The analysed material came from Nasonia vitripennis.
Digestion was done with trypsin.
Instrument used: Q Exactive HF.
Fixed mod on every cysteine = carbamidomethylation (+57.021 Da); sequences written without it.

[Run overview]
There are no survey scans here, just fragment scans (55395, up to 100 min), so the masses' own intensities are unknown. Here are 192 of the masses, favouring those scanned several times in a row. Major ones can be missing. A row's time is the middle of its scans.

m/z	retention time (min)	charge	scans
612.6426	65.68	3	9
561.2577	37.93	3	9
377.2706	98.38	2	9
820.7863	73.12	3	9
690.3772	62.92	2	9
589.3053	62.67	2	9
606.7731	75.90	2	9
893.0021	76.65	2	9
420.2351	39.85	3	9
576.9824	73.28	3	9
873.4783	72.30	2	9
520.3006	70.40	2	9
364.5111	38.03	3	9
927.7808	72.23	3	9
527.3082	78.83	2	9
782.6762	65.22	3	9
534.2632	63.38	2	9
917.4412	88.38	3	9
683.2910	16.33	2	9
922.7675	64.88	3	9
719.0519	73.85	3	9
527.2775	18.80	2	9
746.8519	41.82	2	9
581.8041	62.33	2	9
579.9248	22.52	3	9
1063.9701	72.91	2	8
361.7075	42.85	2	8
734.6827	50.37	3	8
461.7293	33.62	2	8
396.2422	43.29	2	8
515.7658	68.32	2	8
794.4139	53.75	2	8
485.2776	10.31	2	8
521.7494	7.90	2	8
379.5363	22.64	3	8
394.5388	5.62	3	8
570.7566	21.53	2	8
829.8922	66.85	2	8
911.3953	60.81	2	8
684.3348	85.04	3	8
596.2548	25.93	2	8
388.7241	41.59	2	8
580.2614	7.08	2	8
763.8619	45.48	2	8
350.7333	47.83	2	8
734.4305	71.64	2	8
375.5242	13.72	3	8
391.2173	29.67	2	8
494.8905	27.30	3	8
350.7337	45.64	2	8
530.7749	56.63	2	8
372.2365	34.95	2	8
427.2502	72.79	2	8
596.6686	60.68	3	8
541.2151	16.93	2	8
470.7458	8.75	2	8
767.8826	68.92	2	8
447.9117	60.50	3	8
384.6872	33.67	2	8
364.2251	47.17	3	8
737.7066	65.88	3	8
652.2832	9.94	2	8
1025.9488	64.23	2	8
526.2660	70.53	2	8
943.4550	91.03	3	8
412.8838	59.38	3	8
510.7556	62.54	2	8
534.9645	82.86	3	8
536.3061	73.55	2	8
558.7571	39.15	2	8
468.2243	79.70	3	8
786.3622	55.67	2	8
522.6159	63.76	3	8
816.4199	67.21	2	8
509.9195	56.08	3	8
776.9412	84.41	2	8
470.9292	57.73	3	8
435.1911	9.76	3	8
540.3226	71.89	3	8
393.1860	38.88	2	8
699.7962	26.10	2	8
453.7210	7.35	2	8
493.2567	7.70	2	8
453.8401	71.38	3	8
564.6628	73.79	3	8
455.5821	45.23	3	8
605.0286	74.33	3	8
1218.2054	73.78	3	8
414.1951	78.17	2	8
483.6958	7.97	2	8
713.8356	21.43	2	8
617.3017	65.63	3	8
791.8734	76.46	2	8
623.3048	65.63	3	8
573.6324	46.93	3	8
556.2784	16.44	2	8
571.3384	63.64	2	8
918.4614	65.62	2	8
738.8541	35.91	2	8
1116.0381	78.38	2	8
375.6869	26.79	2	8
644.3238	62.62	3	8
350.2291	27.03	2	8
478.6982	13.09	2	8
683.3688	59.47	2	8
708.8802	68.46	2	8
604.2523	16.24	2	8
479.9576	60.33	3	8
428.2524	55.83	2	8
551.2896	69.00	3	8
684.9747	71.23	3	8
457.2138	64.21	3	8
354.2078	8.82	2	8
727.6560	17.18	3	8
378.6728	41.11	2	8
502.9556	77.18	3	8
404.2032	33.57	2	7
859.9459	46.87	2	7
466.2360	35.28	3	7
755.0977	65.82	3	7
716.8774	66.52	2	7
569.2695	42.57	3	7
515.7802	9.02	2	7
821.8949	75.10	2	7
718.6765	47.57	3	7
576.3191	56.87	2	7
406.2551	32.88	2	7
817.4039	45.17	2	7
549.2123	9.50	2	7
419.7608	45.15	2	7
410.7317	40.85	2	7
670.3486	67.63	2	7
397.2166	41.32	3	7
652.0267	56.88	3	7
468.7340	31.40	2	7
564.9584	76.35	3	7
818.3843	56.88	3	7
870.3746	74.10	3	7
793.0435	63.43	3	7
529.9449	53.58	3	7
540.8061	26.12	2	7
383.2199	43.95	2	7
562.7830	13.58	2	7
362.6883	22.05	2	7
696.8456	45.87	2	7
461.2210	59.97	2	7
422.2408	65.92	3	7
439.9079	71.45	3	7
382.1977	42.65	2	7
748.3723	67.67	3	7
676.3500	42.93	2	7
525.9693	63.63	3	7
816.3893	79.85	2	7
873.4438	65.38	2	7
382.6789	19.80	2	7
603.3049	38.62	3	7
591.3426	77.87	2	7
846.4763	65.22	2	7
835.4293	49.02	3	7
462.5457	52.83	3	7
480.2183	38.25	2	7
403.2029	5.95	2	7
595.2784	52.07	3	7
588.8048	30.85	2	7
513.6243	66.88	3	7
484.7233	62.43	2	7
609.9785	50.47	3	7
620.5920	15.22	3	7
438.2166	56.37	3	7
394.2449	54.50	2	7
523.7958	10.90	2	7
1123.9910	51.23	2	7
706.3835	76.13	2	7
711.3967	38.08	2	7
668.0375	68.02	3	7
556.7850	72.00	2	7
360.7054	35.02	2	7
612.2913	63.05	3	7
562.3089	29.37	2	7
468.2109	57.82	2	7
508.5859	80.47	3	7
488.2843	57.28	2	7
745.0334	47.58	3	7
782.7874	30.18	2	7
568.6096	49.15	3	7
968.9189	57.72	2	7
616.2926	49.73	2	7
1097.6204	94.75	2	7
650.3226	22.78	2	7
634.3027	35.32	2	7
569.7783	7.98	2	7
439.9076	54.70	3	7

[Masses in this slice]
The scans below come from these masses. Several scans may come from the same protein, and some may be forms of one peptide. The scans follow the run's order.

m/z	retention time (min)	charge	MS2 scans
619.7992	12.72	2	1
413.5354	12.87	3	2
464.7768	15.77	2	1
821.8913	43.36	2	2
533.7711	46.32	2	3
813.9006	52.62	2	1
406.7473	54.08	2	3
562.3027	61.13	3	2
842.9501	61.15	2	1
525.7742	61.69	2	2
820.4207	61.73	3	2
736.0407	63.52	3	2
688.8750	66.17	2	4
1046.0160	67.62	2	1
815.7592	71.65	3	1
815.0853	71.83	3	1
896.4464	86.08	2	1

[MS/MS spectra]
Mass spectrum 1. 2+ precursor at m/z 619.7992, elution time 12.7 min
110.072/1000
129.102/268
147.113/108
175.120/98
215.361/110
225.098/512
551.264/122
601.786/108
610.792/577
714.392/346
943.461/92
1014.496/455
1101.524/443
Call: HSANDKFYTR, 0.99
Marked peaks: 110.072 -> immonium H, 175.120 -> y1, 225.098 -> b2, 551.264 -> y9 2+, 610.792 -> precursor-H2O 2+, 714.392 -> y5, 943.461 -> y7, 1014.496 -> y8, 1101.524 -> y9

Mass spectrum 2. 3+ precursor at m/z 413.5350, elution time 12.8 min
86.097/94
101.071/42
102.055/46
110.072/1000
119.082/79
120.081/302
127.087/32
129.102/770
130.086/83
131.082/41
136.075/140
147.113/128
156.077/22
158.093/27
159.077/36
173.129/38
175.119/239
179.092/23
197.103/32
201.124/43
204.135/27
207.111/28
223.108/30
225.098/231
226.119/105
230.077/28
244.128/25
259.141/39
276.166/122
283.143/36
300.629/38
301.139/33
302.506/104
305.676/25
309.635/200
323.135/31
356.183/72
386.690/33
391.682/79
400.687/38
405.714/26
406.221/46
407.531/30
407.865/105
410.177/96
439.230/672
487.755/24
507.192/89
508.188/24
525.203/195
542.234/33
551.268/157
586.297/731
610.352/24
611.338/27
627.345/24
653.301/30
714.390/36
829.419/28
The same neutral mass as scan 1, in a different charge state and at about the same time. The peaks in common include scan 1's b2, y1, y5 and y9 2+.
Call: HSANDKFYTR, 0.99
Marked peaks: 110.072 -> immonium H, 120.081 -> immonium F, 131.082 -> internal-SA-CO, 136.075 -> immonium Y, 158.093 -> y1-NH3, 159.077 -> internal-SA, 175.119 -> y1, 197.103 -> a2, 225.098 -> b2, 230.077 -> internal-ND, 244.128 -> internal-DK, 259.141 -> y2-NH3, 276.166 -> y2, 391.682 -> b7-H2O 2+, 400.687 -> b7 2+, 407.531 -> precursor-H2O 3+, 410.177 -> b4, 439.230 -> y3, 507.192 -> b5-H2O, 525.203 -> b5, 551.268 -> y9 2+, 586.297 -> y4, 653.301 -> b6, 714.390 -> y5, 829.419 -> y6

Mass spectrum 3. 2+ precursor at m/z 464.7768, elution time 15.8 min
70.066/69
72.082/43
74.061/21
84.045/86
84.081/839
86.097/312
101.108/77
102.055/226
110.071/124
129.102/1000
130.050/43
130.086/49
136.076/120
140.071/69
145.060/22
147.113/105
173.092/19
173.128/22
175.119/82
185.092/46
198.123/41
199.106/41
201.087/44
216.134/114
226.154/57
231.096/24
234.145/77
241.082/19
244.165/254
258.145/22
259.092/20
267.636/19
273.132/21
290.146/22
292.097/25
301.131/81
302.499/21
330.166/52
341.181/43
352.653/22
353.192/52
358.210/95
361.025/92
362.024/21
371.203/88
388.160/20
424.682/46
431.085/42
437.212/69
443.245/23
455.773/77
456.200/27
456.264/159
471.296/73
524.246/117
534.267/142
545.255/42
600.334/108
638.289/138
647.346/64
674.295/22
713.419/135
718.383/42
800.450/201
Call: KSIEINPK, 0.99
Marked peaks: 70.066 -> immonium P, 84.045 -> immonium E-H2O, 84.081 -> immonium K-NH3, 86.097 -> immonium L/I, 101.108 -> a1, 102.055 -> immonium E, 129.102 -> y1-H2O, 130.086 -> y1-NH3, 147.113 -> y1, 198.123 -> b2-H2O, 199.106 -> b2-NH3, 216.134 -> b2, 226.154 -> y2-H2O, 244.165 -> y2, 330.166 -> internal-SIE, 341.181 -> y3-NH3, 358.210 -> y3, 455.773 -> precursor-H2O 2+, 456.264 -> precursor-NH3 2+, 471.296 -> y4, 600.334 -> y5, 713.419 -> y6, 800.450 -> y7

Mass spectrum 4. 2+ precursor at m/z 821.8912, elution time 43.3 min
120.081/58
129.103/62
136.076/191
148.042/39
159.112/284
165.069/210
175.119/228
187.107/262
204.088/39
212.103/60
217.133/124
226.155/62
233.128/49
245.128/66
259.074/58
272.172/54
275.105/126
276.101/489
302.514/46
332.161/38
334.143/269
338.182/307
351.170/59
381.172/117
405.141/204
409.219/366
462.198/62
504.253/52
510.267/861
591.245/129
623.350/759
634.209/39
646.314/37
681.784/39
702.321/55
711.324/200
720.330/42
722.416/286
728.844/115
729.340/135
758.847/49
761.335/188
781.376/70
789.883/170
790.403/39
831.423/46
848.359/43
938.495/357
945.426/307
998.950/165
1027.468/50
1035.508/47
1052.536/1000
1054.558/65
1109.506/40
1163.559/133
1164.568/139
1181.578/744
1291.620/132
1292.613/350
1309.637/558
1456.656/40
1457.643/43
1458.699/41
Call: SVM[Oxidation]QENDTVITAYR, 0.99
Marked peaks: 136.076 -> immonium Y, 159.112 -> a2, 175.119 -> y1, 187.107 -> b2, 276.101 -> internal-M[Oxidation]Q, 334.143 -> b3, 338.182 -> y2, 405.141 -> internal-M[Oxidation]QE, 409.219 -> y3, 462.198 -> b4, 510.267 -> y4, 591.245 -> b5, 623.350 -> y5, 646.314 -> y11-H2O 2+, 720.330 -> y12-NH3 2+, 722.416 -> y6, 728.844 -> y12 2+, 729.340 -> y12 2+ 13C, 938.495 -> y8, 1035.508 -> y9-NH3, 1052.536 -> y9, 1163.559 -> y10-H2O, 1164.568 -> y10-H2O 13C, 1181.578 -> y10, 1291.620 -> y11-H2O, 1292.613 -> y11-NH3, 1309.637 -> y11

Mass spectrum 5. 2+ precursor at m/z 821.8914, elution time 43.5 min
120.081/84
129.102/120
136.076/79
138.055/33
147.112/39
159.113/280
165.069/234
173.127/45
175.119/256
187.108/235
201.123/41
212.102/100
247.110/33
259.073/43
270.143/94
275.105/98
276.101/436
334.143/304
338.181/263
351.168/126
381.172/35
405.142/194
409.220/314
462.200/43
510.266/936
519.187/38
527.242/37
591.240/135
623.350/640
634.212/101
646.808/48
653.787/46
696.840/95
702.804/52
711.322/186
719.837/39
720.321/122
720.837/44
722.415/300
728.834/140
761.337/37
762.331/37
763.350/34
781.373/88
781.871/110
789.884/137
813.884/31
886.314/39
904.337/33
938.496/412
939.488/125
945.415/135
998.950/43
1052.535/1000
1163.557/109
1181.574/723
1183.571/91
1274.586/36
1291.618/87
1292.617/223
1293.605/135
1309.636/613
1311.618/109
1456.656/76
The same precursor as scan 4 and at about the same time. The peaks in common include scan 4's y4, y5, y6, y8, y9, y10, y11 and y12 2+.
Call: SVM[Oxidation]QENDTVITAYR, 0.99
Marked peaks: 136.076 -> immonium Y, 159.113 -> a2, 173.127 -> internal-TV-CO, 175.119 -> y1, 187.108 -> b2, 201.123 -> internal-TV, 247.110 -> internal-VM[Oxidation], 270.143 -> b3-CH4SO, 276.101 -> internal-M[Oxidation]Q, 334.143 -> b3, 338.181 -> y2, 405.142 -> internal-M[Oxidation]QE, 409.220 -> y3, 462.200 -> b4, 510.266 -> y4, 519.187 -> internal-M[Oxidation]QEN, 527.242 -> b5-CH4SO, 591.240 -> b5, 623.350 -> y5, 646.808 -> y11-NH3 2+, 696.840 -> y12-CH4SO 2+, 719.837 -> y12-H2O 2+, 720.321 -> y12-NH3 2+, 722.415 -> y6, 728.834 -> y12 2+, 904.337 -> b8-NH3, 938.496 -> y8, 1052.535 -> y9, 1163.557 -> y10-H2O, 1181.574 -> y10, 1291.618 -> y11-H2O, 1292.617 -> y11-NH3, 1309.636 -> y11, 1456.656 -> y12

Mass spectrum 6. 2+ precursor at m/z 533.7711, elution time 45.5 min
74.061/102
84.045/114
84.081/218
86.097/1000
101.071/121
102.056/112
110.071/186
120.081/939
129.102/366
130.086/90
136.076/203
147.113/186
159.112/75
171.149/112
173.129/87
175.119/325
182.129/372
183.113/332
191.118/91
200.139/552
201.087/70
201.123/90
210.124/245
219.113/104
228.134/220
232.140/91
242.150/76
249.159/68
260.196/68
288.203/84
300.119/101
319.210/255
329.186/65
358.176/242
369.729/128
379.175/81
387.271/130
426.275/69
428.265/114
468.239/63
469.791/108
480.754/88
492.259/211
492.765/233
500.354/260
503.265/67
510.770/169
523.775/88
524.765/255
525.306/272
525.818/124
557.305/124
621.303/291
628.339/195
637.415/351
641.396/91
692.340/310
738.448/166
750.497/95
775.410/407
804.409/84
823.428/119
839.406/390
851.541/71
Call: QVFAELM[Oxidation]GR, 0.99
Marked peaks: 84.045 -> immonium E-H2O, 86.097 -> immonium L/I, 101.071 -> a1, 102.056 -> immonium E, 120.081 -> immonium F, 175.119 -> y1, 191.118 -> internal-FA-CO, 200.139 -> a2, 201.087 -> internal-AE, 210.124 -> b2-H2O, 219.113 -> internal-FA, 228.134 -> b2, 232.140 -> y2, 358.176 -> b3-NH3, 379.175 -> y3, 428.265 -> y4-CH4SO, 492.259 -> y4, 524.765 -> precursor-H2O 2+, 557.305 -> y5-CH4SO, 621.303 -> y5, 628.339 -> y6-CH4SO, 692.340 -> y6, 775.410 -> y7-CH4SO, 839.406 -> y7

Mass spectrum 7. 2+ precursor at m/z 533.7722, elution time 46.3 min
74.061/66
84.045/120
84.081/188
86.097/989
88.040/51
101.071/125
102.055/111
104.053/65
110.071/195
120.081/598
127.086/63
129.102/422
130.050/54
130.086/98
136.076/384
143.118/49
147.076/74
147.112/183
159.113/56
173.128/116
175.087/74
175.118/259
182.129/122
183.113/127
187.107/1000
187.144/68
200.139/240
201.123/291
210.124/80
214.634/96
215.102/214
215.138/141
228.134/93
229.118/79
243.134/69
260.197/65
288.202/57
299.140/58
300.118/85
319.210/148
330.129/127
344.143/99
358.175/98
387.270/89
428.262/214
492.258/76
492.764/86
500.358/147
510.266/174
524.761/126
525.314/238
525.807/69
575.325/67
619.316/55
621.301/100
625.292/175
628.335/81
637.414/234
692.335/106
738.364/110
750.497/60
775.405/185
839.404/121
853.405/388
The same precursor as scan 6. Shared peaks include scan 6's b2, y1, y4, y5, y6 and y7.
Call: QVFAELM[Oxidation]GR, 0.99
Marked peaks: 84.045 -> immonium E-H2O, 86.097 -> immonium L/I, 101.071 -> a1, 102.055 -> immonium E, 104.053 -> immonium M, 120.081 -> immonium F, 175.118 -> y1, 200.139 -> a2, 210.124 -> b2-H2O, 228.134 -> b2, 358.175 -> b3-NH3, 428.262 -> y4-CH4SO, 492.258 -> y4, 524.761 -> precursor-H2O 2+, 621.301 -> y5, 628.335 -> y6-CH4SO, 692.335 -> y6, 775.405 -> y7-CH4SO, 839.404 -> y7

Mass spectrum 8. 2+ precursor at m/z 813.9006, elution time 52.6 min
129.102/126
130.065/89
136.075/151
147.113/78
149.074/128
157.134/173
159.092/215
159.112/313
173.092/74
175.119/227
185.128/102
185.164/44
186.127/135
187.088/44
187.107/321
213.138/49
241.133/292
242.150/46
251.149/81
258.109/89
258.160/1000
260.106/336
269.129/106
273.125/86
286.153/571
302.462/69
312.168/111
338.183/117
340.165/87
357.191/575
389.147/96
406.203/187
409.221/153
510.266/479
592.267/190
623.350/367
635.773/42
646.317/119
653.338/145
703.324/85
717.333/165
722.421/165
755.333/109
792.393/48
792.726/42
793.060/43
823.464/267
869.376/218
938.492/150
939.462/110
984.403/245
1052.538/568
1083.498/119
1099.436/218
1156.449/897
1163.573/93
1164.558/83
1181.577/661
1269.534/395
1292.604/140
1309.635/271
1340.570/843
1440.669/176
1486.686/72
Against scan 4, the neutral mass is about 15.98 Da lighter. Shared peaks include scan 4's y3, y4, y5, y6, y8, y9, y10 and y11.
Call: SVMQENDTVITAYR, 0.90
Marked peaks: 136.075 -> immonium Y, 159.112 -> a2, 175.119 -> y1, 187.107 -> b2, 338.183 -> y2, 389.147 -> internal-MQE, 409.221 -> y3, 510.266 -> y4, 623.350 -> y5, 646.317 -> y11-H2O 2+, 722.421 -> y6, 823.464 -> y7, 938.492 -> y8, 1052.538 -> y9, 1163.573 -> y10-H2O, 1164.558 -> y10-NH3, 1181.577 -> y10, 1292.604 -> y11-NH3, 1309.635 -> y11, 1440.669 -> y12

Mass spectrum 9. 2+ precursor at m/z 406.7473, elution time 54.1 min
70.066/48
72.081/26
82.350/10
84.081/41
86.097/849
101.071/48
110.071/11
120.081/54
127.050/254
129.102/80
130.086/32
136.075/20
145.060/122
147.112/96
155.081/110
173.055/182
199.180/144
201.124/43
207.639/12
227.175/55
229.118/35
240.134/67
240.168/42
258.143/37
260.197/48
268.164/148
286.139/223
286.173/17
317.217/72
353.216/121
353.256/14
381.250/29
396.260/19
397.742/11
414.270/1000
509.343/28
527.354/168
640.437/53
Call: GDLIPGIK, 0.99
Marked peaks: 70.066 -> immonium P, 84.081 -> immonium K-NH3, 86.097 -> immonium L/I, 129.102 -> y1-H2O, 130.086 -> y1-NH3, 145.060 -> a2, 147.112 -> y1, 155.081 -> internal-PG, 173.055 -> b2, 199.180 -> internal-LI-CO, 201.124 -> internal-DL-CO, 207.639 -> y4 2+, 227.175 -> internal-LI, 229.118 -> internal-DL, 258.143 -> a3, 260.197 -> y2, 268.164 -> internal-IPG, 286.139 -> b3, 317.217 -> y3, 381.250 -> internal-LIPG, 396.260 -> y4-H2O, 397.742 -> precursor-H2O 2+, 414.270 -> y4, 527.354 -> y5, 640.437 -> y6

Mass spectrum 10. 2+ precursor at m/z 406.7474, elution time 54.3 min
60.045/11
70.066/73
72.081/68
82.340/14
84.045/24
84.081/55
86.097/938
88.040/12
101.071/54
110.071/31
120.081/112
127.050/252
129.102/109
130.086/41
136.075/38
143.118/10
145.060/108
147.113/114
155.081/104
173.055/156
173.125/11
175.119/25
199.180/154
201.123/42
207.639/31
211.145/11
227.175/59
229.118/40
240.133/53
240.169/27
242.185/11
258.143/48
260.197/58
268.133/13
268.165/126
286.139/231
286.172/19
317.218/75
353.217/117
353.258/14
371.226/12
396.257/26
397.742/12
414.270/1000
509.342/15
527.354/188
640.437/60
The same precursor as scan 9 and at about the same time. Shared peaks include scan 9's b3, y1, y2, y3, y4, y4 2+, y5 and y6.
Call: GDLIPGIK, 0.99
Marked peaks: 70.066 -> immonium P, 84.081 -> immonium K-NH3, 86.097 -> immonium L/I, 88.040 -> immonium D, 129.102 -> y1-H2O, 130.086 -> y1-NH3, 145.060 -> a2, 147.113 -> y1, 155.081 -> internal-PG, 173.055 -> b2, 199.180 -> internal-LI-CO, 201.123 -> internal-DL-CO, 207.639 -> y4 2+, 211.145 -> internal-IP, 227.175 -> internal-LI, 229.118 -> internal-DL, 242.185 -> y2-H2O, 258.143 -> a3, 260.197 -> y2, 268.165 -> internal-IPG, 286.139 -> b3, 317.218 -> y3, 396.257 -> y4-H2O, 397.742 -> precursor-H2O 2+, 414.270 -> y4, 527.354 -> y5, 640.437 -> y6

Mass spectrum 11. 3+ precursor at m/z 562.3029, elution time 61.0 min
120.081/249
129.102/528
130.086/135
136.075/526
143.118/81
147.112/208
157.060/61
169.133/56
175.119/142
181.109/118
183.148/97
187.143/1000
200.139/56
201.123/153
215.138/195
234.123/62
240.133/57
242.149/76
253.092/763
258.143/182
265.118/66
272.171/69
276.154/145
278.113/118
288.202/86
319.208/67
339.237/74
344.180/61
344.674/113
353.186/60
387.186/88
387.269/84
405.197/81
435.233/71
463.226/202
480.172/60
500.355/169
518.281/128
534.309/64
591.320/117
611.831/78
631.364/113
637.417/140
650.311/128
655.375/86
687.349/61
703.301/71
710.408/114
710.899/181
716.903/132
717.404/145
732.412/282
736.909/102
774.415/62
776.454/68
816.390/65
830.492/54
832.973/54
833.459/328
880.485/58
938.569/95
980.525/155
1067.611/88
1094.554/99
Call: HDPIKNFTTLLEEK, 0.99
Marked peaks: 120.081 -> immonium F, 129.102 -> y1-H2O, 130.086 -> y1-NH3, 147.112 -> y1, 187.143 -> internal-TL-CO, 215.138 -> internal-TL, 253.092 -> b2, 258.143 -> y2-H2O, 276.154 -> y2, 339.237 -> internal-PIK, 344.180 -> b6-H2O 2+, 344.674 -> b6-NH3 2+, 353.186 -> b6 2+, 387.186 -> y3-H2O, 405.197 -> y3, 435.233 -> a4, 463.226 -> b4, 518.281 -> y4, 591.320 -> b5, 611.831 -> y10 2+, 631.364 -> y5, 687.349 -> b6-H2O, 716.903 -> y12 2+, 717.404 -> y12 2+ 13C, 732.412 -> y6, 774.415 -> y13 2+, 833.459 -> y7, 980.525 -> y8

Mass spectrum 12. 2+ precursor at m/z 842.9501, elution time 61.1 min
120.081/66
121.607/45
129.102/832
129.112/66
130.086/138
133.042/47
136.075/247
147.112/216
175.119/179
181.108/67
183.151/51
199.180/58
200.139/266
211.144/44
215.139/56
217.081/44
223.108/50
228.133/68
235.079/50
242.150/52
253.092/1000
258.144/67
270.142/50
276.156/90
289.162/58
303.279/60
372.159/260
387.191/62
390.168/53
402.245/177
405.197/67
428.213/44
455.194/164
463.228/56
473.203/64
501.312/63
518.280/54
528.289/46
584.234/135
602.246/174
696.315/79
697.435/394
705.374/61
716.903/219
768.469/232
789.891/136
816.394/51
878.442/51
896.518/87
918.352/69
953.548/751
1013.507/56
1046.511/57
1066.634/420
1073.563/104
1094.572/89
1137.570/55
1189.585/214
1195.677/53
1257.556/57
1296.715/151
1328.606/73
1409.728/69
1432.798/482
Same neutral mass as scan 11, at another charge and at about the same time. Shared peaks include that scan's b2, b4, y1, y2, y3, y4 and y12 2+.
Call: HDPIKNFTTLLEEK, 0.99
Marked peaks: 120.081 -> immonium F, 129.102 -> y1-H2O, 130.086 -> y1-NH3, 147.112 -> y1, 235.079 -> b2-H2O, 253.092 -> b2, 258.144 -> y2-H2O, 276.156 -> y2, 405.197 -> y3, 463.228 -> b4, 518.280 -> y4, 716.903 -> y12 2+, 1094.572 -> y9, 1409.728 -> b12, 1432.798 -> y12
Likely also present: EIM[Oxidation]TEIGQAPVVLNR (2+), giving 175.119 -> y1, 289.162 -> y2, 390.168 -> b3, 402.245 -> y3, 501.312 -> y4, 697.435 -> y6, 768.469 -> y7, 953.548 -> y9, 1066.634 -> y10, 1195.677 -> y11, 1296.715 -> y12

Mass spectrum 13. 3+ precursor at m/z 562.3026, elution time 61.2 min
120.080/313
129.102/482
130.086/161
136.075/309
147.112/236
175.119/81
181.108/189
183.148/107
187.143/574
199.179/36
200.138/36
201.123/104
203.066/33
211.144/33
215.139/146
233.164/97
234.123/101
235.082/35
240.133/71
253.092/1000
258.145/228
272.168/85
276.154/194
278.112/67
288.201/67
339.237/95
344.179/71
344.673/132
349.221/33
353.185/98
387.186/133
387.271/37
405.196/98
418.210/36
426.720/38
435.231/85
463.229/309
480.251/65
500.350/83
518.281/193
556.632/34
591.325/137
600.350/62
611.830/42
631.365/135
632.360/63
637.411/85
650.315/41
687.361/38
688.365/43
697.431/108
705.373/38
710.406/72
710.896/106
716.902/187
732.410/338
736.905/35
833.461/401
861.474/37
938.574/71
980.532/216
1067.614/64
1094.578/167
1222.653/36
The same neutral mass as scan 12, in a different charge state and at about the same time. The peaks in common include scan 12's b2, b4, y1, y2, y3, y4, y9 and y12 2+.
Call: HDPIKNFTTLLEEK, 0.99
Marked peaks: 120.080 -> immonium F, 129.102 -> y1-H2O, 130.086 -> y1-NH3, 147.112 -> y1, 183.148 -> internal-PI-CO, 187.143 -> internal-TL-CO, 211.144 -> internal-PI, 215.139 -> internal-TL, 235.082 -> b2-H2O, 253.092 -> b2, 258.145 -> y2-H2O, 276.154 -> y2, 339.237 -> internal-PIK, 344.179 -> b6-H2O 2+, 344.673 -> b6-NH3 2+, 353.185 -> b6 2+, 387.186 -> y3-H2O, 405.196 -> y3, 418.210 -> b7-NH3 2+, 426.720 -> b7 2+, 435.231 -> a4, 463.229 -> b4, 518.281 -> y4, 556.632 -> precursor-NH3 3+, 591.325 -> b5, 600.350 -> internal-PIKNF, 611.830 -> y10 2+, 631.365 -> y5, 687.361 -> b6-H2O, 705.373 -> b6, 716.902 -> y12 2+, 732.410 -> y6, 833.461 -> y7, 980.532 -> y8, 1094.578 -> y9, 1222.653 -> y10

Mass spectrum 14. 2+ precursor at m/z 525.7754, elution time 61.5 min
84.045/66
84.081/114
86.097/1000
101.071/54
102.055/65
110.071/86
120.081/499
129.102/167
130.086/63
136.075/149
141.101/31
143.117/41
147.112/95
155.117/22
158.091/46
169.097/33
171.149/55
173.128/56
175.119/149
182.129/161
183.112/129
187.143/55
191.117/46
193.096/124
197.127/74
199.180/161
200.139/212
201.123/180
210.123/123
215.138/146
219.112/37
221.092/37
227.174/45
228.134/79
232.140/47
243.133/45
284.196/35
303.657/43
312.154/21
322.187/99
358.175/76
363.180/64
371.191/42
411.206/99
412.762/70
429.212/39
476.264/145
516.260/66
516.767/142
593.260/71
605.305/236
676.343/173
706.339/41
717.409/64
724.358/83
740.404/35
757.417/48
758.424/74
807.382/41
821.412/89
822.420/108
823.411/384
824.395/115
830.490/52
Against scan 6, this peptide measures about 15.99 Da lighter. Recurring here: scan 6's b2, y1 and y2. Shifted by that mass: scan 6's y3 to 363.180, y4 to 476.264, y5 to 605.305, y6 to 676.343, y7 to 823.411.
Call: QVFAELMGR, 0.99
Marked peaks: 84.045 -> immonium E-H2O, 86.097 -> immonium L/I, 101.071 -> a1, 102.055 -> immonium E, 120.081 -> immonium F, 158.091 -> y1-NH3, 175.119 -> y1, 191.117 -> internal-FA-CO, 200.139 -> a2, 210.123 -> b2-H2O, 215.138 -> internal-EL-CO, 219.112 -> internal-FA, 228.134 -> b2, 232.140 -> y2, 243.133 -> internal-EL, 358.175 -> b3-NH3, 363.180 -> y3, 429.212 -> b4-NH3, 476.264 -> y4, 516.767 -> precursor-H2O 2+, 605.305 -> y5, 676.343 -> y6, 823.411 -> y7

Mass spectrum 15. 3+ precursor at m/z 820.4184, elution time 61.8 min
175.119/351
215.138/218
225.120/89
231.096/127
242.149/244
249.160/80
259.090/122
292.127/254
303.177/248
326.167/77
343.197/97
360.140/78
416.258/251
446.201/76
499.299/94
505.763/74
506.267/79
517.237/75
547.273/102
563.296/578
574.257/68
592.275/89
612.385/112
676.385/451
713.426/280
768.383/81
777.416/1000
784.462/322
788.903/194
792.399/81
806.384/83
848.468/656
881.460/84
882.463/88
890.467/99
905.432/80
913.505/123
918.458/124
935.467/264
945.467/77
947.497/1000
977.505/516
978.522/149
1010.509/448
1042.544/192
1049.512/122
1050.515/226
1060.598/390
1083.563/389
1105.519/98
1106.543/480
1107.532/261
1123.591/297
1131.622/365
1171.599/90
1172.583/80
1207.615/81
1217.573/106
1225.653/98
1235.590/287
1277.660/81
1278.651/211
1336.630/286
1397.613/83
Call: LEKGPPTSAELTEEEATLM[Oxidation]LQR, 0.99
Marked peaks: 175.119 -> y1, 215.138 -> a2, 225.120 -> b2-H2O, 231.096 -> internal-TE, 242.149 -> internal-LQ, 259.090 -> internal-EE, 303.177 -> y2, 360.140 -> internal-TEE, 416.258 -> y3, 499.299 -> y4-CH4SO, 505.763 -> b10 2+, 506.267 -> b10 2+ 13C, 563.296 -> y4, 676.385 -> y5, 713.426 -> y6-CH4SO, 777.416 -> y6, 784.462 -> y7-CH4SO, 806.384 -> b15 2+, 848.468 -> y7, 881.460 -> b9, 882.463 -> b9 13C, 913.505 -> y8-CH4SO, 977.505 -> y8, 1010.509 -> b10, 1042.544 -> y9-CH4SO, 1106.543 -> y9, 1123.591 -> b11, 1207.615 -> b12-NH3, 1217.573 -> y10-H2O, 1235.590 -> y10, 1336.630 -> y11
Likely also present: YGAAM[Oxidation]ALGIACAGTGLK (2+), giving 292.127 -> b3, 890.467 -> y9, 935.467 -> b10, 947.497 -> y10, 1278.651 -> y13

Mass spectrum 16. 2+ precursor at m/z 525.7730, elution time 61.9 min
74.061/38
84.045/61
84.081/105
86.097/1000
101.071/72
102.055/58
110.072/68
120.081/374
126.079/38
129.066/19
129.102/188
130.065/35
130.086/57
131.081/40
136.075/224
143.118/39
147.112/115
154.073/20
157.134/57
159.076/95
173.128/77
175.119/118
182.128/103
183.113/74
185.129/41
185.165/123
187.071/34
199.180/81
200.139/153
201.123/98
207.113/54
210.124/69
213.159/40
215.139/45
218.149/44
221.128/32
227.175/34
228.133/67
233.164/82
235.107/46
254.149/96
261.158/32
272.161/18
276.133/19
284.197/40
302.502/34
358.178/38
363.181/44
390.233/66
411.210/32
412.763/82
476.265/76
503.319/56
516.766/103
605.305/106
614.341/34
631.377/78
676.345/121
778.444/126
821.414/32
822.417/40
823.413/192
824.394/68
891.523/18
Same precursor as scan 14 and at about the same time. The peaks in common include scan 14's b2, y1, y3, y4, y5, y6 and y7.
Call: QVFAELMGR, 0.99
Marked peaks: 84.045 -> immonium E-H2O, 86.097 -> immonium L/I, 101.071 -> a1, 102.055 -> immonium E, 120.081 -> immonium F, 175.119 -> y1, 200.139 -> a2, 210.124 -> b2-H2O, 228.133 -> b2, 358.178 -> b3-NH3, 363.181 -> y3, 476.265 -> y4, 516.766 -> precursor-H2O 2+, 605.305 -> y5, 676.345 -> y6, 823.413 -> y7

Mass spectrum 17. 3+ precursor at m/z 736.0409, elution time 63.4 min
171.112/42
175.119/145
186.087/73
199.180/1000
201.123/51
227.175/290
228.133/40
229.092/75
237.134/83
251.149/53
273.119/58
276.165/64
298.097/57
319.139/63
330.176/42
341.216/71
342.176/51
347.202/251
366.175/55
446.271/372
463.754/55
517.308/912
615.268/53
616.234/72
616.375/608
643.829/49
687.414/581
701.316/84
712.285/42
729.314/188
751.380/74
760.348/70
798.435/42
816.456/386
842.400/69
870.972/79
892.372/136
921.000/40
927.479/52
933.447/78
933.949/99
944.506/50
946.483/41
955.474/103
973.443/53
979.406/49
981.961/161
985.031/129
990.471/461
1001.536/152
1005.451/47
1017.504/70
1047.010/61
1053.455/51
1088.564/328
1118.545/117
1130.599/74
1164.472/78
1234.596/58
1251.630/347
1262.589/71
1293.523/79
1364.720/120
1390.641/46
Call: LINGFCHLYSGQEAVAVATR, 0.99
Marked peaks: 171.112 -> internal-AV, 175.119 -> y1, 186.087 -> internal-GQ, 199.180 -> a2, 227.175 -> b2, 228.133 -> internal-IN, 251.149 -> internal-HL, 273.119 -> internal-SGQ, 276.165 -> y2, 298.097 -> internal-CH, 319.139 -> internal-NGF, 330.176 -> y3-NH3, 341.216 -> b3, 347.202 -> y3, 446.271 -> y4, 463.754 -> y9-H2O 2+, 517.308 -> y5, 616.375 -> y6, 687.414 -> y7, 751.380 -> y14 2+, 760.348 -> b13 2+, 798.435 -> y8-H2O, 816.456 -> y8, 842.400 -> b7, 927.479 -> y9-NH3, 933.447 -> y17 2+, 933.949 -> y17 2+ 13C, 944.506 -> y9, 955.474 -> b8, 981.961 -> y18-NH3 2+, 990.471 -> y18 2+, 1001.536 -> y10, 1047.010 -> y19 2+, 1088.564 -> y11, 1118.545 -> b9, 1234.596 -> y12-NH3, 1251.630 -> y12, 1262.589 -> b11, 1364.720 -> y13, 1390.641 -> b12

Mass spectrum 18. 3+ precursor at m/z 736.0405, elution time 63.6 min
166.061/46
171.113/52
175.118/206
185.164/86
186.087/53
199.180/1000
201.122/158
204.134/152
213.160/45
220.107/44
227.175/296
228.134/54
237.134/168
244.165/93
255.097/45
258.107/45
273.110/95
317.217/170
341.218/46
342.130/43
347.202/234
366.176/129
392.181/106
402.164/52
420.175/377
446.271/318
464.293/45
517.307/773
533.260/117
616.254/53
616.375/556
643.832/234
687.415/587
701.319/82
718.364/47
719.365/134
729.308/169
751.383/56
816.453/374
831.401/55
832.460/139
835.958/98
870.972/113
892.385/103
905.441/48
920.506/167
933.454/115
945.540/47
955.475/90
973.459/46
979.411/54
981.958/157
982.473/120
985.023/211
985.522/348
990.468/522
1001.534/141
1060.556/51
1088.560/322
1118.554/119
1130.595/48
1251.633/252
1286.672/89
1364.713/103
Same precursor as scan 17 and at about the same time. The peaks in common include that scan's y8, y10, y11, y12, y13, y14 2+, y17 2+ and y18 2+.
Call: LINGFCHLYSGQEAVAVATR, 0.99
Marked peaks: 171.113 -> internal-AV, 175.118 -> y1, 186.087 -> internal-GQ, 199.180 -> a2, 227.175 -> b2, 228.134 -> internal-IN, 258.107 -> internal-QE, 341.218 -> b3, 347.202 -> y3, 446.271 -> y4, 517.307 -> y5, 616.375 -> y6, 687.415 -> y7, 751.383 -> y14 2+, 816.453 -> y8, 831.401 -> y15 2+, 933.454 -> y17 2+, 955.475 -> b8, 981.958 -> y18-NH3 2+, 990.468 -> y18 2+, 1001.534 -> y10, 1088.560 -> y11, 1251.633 -> y12, 1364.713 -> y13

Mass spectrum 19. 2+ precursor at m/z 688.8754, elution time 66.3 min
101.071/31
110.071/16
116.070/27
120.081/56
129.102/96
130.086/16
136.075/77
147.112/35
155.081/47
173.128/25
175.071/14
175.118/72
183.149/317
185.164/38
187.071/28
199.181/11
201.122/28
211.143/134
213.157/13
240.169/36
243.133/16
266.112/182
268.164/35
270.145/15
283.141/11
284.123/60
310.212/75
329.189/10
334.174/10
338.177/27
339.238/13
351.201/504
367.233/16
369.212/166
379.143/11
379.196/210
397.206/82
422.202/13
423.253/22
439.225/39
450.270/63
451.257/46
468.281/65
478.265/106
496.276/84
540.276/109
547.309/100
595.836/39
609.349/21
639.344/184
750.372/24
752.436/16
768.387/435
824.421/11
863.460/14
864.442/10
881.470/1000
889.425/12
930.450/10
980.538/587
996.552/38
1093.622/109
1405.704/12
Call: EGPIVIEVTTYR, 0.99
Marked peaks: 136.075 -> immonium Y, 155.081 -> internal-GP, 173.128 -> internal-VT-CO, 175.118 -> y1, 183.149 -> internal-PI-CO, 185.164 -> internal-IV-CO, 187.071 -> b2, 201.122 -> internal-VT, 211.143 -> internal-PI, 213.157 -> internal-IV, 243.133 -> internal-IE, 266.112 -> b3-H2O, 268.164 -> internal-GPI, 284.123 -> b3, 310.212 -> internal-PIV, 338.177 -> y2, 367.233 -> internal-GPIV, 369.212 -> a4, 379.196 -> b4-H2O, 397.206 -> b4, 422.202 -> y3-NH3, 439.225 -> y3, 468.281 -> a5, 478.265 -> b5-H2O, 496.276 -> b5, 540.276 -> y4, 547.309 -> y9 2+, 595.836 -> y10 2+, 639.344 -> y5, 750.372 -> y6-H2O, 768.387 -> y6, 863.460 -> y7-H2O, 864.442 -> y7-NH3, 881.470 -> y7, 980.538 -> y8, 1093.622 -> y9

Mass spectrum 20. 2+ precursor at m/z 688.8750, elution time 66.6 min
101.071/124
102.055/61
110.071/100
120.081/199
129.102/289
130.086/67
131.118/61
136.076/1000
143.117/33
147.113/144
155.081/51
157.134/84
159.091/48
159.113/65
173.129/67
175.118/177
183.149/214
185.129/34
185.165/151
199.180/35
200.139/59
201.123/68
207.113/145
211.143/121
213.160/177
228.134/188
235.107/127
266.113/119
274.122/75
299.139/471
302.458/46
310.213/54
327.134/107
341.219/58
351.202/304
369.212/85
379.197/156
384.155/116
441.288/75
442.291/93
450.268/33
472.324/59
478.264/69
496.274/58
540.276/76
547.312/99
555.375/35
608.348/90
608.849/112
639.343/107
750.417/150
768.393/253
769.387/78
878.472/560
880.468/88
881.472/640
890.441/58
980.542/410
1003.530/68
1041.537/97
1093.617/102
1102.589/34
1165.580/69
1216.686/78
The same precursor as scan 19 and at about the same time. Recurring here: that scan's y1, y4, y5, y6, y7, y8, y9 and y9 2+.
Call: EGPIVIEVTTYR, 0.99
Marked peaks: 102.055 -> a1, 136.076 -> immonium Y, 175.118 -> y1, 266.113 -> b3-H2O, 310.213 -> internal-PIV, 379.197 -> b4-H2O, 478.264 -> b5-H2O, 496.274 -> b5, 540.276 -> y4, 547.312 -> y9 2+, 639.343 -> y5, 768.393 -> y6, 881.472 -> y7, 980.542 -> y8, 1093.617 -> y9

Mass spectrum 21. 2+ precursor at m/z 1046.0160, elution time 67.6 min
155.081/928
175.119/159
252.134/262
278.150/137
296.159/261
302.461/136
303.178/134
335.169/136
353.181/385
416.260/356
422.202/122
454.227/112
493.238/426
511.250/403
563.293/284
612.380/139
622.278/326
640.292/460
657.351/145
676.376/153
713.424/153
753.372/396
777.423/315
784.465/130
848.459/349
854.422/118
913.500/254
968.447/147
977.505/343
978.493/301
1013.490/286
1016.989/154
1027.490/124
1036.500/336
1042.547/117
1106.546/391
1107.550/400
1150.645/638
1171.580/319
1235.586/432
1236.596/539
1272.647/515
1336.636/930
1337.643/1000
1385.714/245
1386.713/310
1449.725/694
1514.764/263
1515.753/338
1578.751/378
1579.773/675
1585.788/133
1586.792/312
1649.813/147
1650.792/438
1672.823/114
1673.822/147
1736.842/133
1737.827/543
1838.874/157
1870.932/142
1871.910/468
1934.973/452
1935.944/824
Call: GPPTSAELTEEEATLM[Oxidation]LQR with an M+2 precursor, 0.99
Marked peaks: 155.081 -> b2, 175.119 -> y1, 252.134 -> b3, 278.150 -> internal-PPT-H2O, 296.159 -> internal-PPT, 303.178 -> y2, 335.169 -> b4-H2O, 353.181 -> b4, 416.260 -> y3, 422.202 -> b5-H2O, 454.227 -> internal-PPTSA, 493.238 -> b6-H2O, 511.250 -> b6, 563.293 -> y4, 612.380 -> y5-CH4SO, 622.278 -> b7-H2O, 640.292 -> b7, 676.376 -> y5, 713.424 -> y6-CH4SO, 753.372 -> b8, 777.423 -> y6, 784.465 -> y7-CH4SO, 848.459 -> y7, 854.422 -> b9, 977.505 -> y8, 1036.500 -> precursor-NH3 2+, 1042.547 -> y9-CH4SO, 1106.546 -> y9, 1107.550 -> y9 13C, 1235.586 -> y10, 1236.596 -> y10 13C, 1272.647 -> y11-CH4SO, 1336.636 -> y11, 1337.643 -> y11 13C, 1385.714 -> y12-CH4SO, 1386.713 -> y12-CH4SO 13C, 1449.725 -> y12, 1514.764 -> y13-CH4SO, 1578.751 -> y13, 1649.813 -> y14, 1672.823 -> y15-CH4SO, 1673.822 -> y15-CH4SO 13C, 1736.842 -> y15, 1870.932 -> y17-CH4SO

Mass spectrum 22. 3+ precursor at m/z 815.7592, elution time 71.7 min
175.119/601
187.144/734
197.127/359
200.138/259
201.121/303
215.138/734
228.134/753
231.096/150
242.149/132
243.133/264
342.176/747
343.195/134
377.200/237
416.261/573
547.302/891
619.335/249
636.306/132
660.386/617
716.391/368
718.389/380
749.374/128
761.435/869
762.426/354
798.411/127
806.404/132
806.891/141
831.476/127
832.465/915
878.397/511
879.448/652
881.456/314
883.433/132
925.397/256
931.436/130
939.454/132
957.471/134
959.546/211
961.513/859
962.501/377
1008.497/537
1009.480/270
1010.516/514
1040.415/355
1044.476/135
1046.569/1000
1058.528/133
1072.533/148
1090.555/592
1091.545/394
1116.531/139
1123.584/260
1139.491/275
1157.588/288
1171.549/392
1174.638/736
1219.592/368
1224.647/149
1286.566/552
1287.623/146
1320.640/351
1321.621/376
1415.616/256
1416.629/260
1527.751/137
Call: LEKGPPTSAELTEEEATLMLQR with an M+2 precursor, 0.90
Marked peaks: 175.119 -> y1, 215.138 -> a2, 231.096 -> internal-TE, 242.149 -> internal-LQ, 243.133 -> b2, 416.261 -> y3, 547.302 -> y4, 660.386 -> y5, 761.435 -> y6, 832.465 -> y7, 883.433 -> b17-H2O 2+, 961.513 -> y8, 1008.497 -> y18 2+, 1010.516 -> b10, 1072.533 -> y9-H2O, 1090.555 -> y9, 1123.584 -> b11, 1219.592 -> y10, 1224.647 -> b12, 1320.640 -> y11

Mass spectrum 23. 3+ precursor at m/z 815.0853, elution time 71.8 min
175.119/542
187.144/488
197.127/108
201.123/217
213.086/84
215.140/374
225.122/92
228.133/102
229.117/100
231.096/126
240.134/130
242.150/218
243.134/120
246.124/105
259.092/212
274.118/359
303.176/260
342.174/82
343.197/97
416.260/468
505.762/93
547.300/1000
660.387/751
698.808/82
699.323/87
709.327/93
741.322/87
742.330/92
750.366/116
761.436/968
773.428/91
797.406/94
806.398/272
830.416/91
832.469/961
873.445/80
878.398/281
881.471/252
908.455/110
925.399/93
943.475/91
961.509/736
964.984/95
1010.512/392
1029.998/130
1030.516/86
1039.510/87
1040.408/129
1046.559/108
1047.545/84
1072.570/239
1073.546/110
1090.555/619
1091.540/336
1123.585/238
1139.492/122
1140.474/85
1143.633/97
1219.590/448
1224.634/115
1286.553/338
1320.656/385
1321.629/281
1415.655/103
Relative to scan 15, the neutral mass is about 16.00 Da lighter. The peaks in common include that scan's b9, b10, b10 2+, b11, b15 2+, y1, y2 and y3. Moved by the same mass: scan 15's y4 to 547.300, y5 to 660.387, y7 to 832.469, y8 to 961.509, y9 to 1090.555.
Call: LEKGPPTSAELTEEEATLMLQR, 0.99
Marked peaks: 175.119 -> y1, 213.086 -> internal-TE-H2O, 215.140 -> a2, 225.122 -> b2-H2O, 231.096 -> internal-TE, 242.150 -> internal-LQ, 243.134 -> b2, 259.092 -> internal-EE, 303.176 -> y2, 416.260 -> y3, 505.762 -> b10 2+, 547.300 -> y4, 660.387 -> y5, 761.436 -> y6, 806.398 -> b15 2+, 832.469 -> y7, 881.471 -> b9, 961.509 -> y8, 1010.512 -> b10, 1090.555 -> y9, 1123.585 -> b11, 1219.590 -> y10, 1224.634 -> b12, 1320.656 -> y11

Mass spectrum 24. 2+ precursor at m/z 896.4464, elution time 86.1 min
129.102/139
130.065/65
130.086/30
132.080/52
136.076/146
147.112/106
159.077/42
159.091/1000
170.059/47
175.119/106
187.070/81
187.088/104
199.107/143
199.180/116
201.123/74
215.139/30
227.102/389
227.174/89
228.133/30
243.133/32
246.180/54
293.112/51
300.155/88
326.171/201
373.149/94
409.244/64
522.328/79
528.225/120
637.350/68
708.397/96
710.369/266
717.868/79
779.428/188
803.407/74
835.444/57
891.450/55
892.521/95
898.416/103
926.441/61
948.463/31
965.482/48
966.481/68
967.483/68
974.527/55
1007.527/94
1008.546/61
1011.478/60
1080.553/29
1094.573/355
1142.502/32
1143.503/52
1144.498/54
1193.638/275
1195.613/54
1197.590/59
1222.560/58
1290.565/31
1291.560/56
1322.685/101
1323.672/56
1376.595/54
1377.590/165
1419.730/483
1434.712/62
Call: DAWPEVSDIAADLYVK, 0.99
Marked peaks: 129.102 -> y1-H2O, 130.086 -> y1-NH3, 136.076 -> immonium Y, 147.112 -> y1, 159.077 -> a2, 159.091 -> immonium W, 187.070 -> b2, 199.107 -> internal-PE-CO, 227.102 -> internal-PE, 246.180 -> y2, 300.155 -> internal-DIA, 326.171 -> internal-PEV, 373.149 -> b3, 409.244 -> y3, 522.328 -> y4, 528.225 -> internal-PEVSD, 637.350 -> y5, 708.397 -> y6, 710.369 -> y13 2+, 779.428 -> y7, 803.407 -> y14 2+, 892.521 -> y8, 1007.527 -> y9, 1094.573 -> y10, 1193.638 -> y11, 1322.685 -> y12, 1419.730 -> y13

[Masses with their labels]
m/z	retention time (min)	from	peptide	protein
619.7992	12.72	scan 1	HSANDKFYTR	pyruvate dehydrogenase (acetyl-transferring) (A0A7M7QCU8)
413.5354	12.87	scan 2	HSANDKFYTR	pyruvate dehydrogenase (acetyl-transferring) (A0A7M7QCU8)
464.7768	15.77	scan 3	KSIEINPK	pyruvate dehydrogenase (acetyl-transferring) (A0A7M7QCU8)
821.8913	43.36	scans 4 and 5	SVM[Oxidation]QENDTVITAYR	pyruvate dehydrogenase (acetyl-transferring) (A0A7M7QCU8)
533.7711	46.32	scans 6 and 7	QVFAELM[Oxidation]GR	pyruvate dehydrogenase (acetyl-transferring) (A0A7M7QCU8)
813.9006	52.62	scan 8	SVMQENDTVITAYR	pyruvate dehydrogenase (acetyl-transferring) (A0A7M7QCU8)
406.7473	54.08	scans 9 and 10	GDLIPGIK	pyruvate dehydrogenase (acetyl-transferring) (A0A7M7QCU8)
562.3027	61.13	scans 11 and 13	HDPIKNFTTLLEEK	pyruvate dehydrogenase (acetyl-transferring) (A0A7M7QCU8)
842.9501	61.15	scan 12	HDPIKNFTTLLEEK	pyruvate dehydrogenase (acetyl-transferring) (A0A7M7QCU8)
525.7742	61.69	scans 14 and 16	QVFAELMGR	pyruvate dehydrogenase (acetyl-transferring) (A0A7M7QCU8)
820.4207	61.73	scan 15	LEKGPPTSAELTEEEATLM[Oxidation]LQR	pyruvate dehydrogenase (acetyl-transferring) (A0A7M7QCU8)
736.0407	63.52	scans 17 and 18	LINGFCHLYSGQEAVAVATR	pyruvate dehydrogenase (acetyl-transferring) (A0A7M7QCU8)
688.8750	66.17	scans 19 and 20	EGPIVIEVTTYR	pyruvate dehydrogenase (acetyl-transferring) (A0A7M7QCU8)
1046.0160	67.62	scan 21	GPPTSAELTEEEATLM[Oxidation]LQR with an M+2 precursor	pyruvate dehydrogenase (acetyl-transferring) (A0A7M7QCU8)
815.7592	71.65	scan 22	LEKGPPTSAELTEEEATLMLQR with an M+2 precursor	pyruvate dehydrogenase (acetyl-transferring) (A0A7M7QCU8)
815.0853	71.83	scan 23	LEKGPPTSAELTEEEATLMLQR	pyruvate dehydrogenase (acetyl-transferring) (A0A7M7QCU8)
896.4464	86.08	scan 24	DAWPEVSDIAADLYVK	pyruvate dehydrogenase (acetyl-transferring) (A0A7M7QCU8)

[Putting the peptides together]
- Scans 1, 2, 3, 4, 5, 6, 7, 8, 9, 10, 11, 12, 13, 14, 15, 16, 17, 18, 19, 20, 21, 22, 23 and 24: 11 peptides of pyruvate dehydrogenase (acetyl-transferring) (A0A7M7QCU8). These scans cover residues 29-36, 42-63, 82-115, 129-137, 244-261, 284-295, 321-334 and 363-378 of its 392 residues.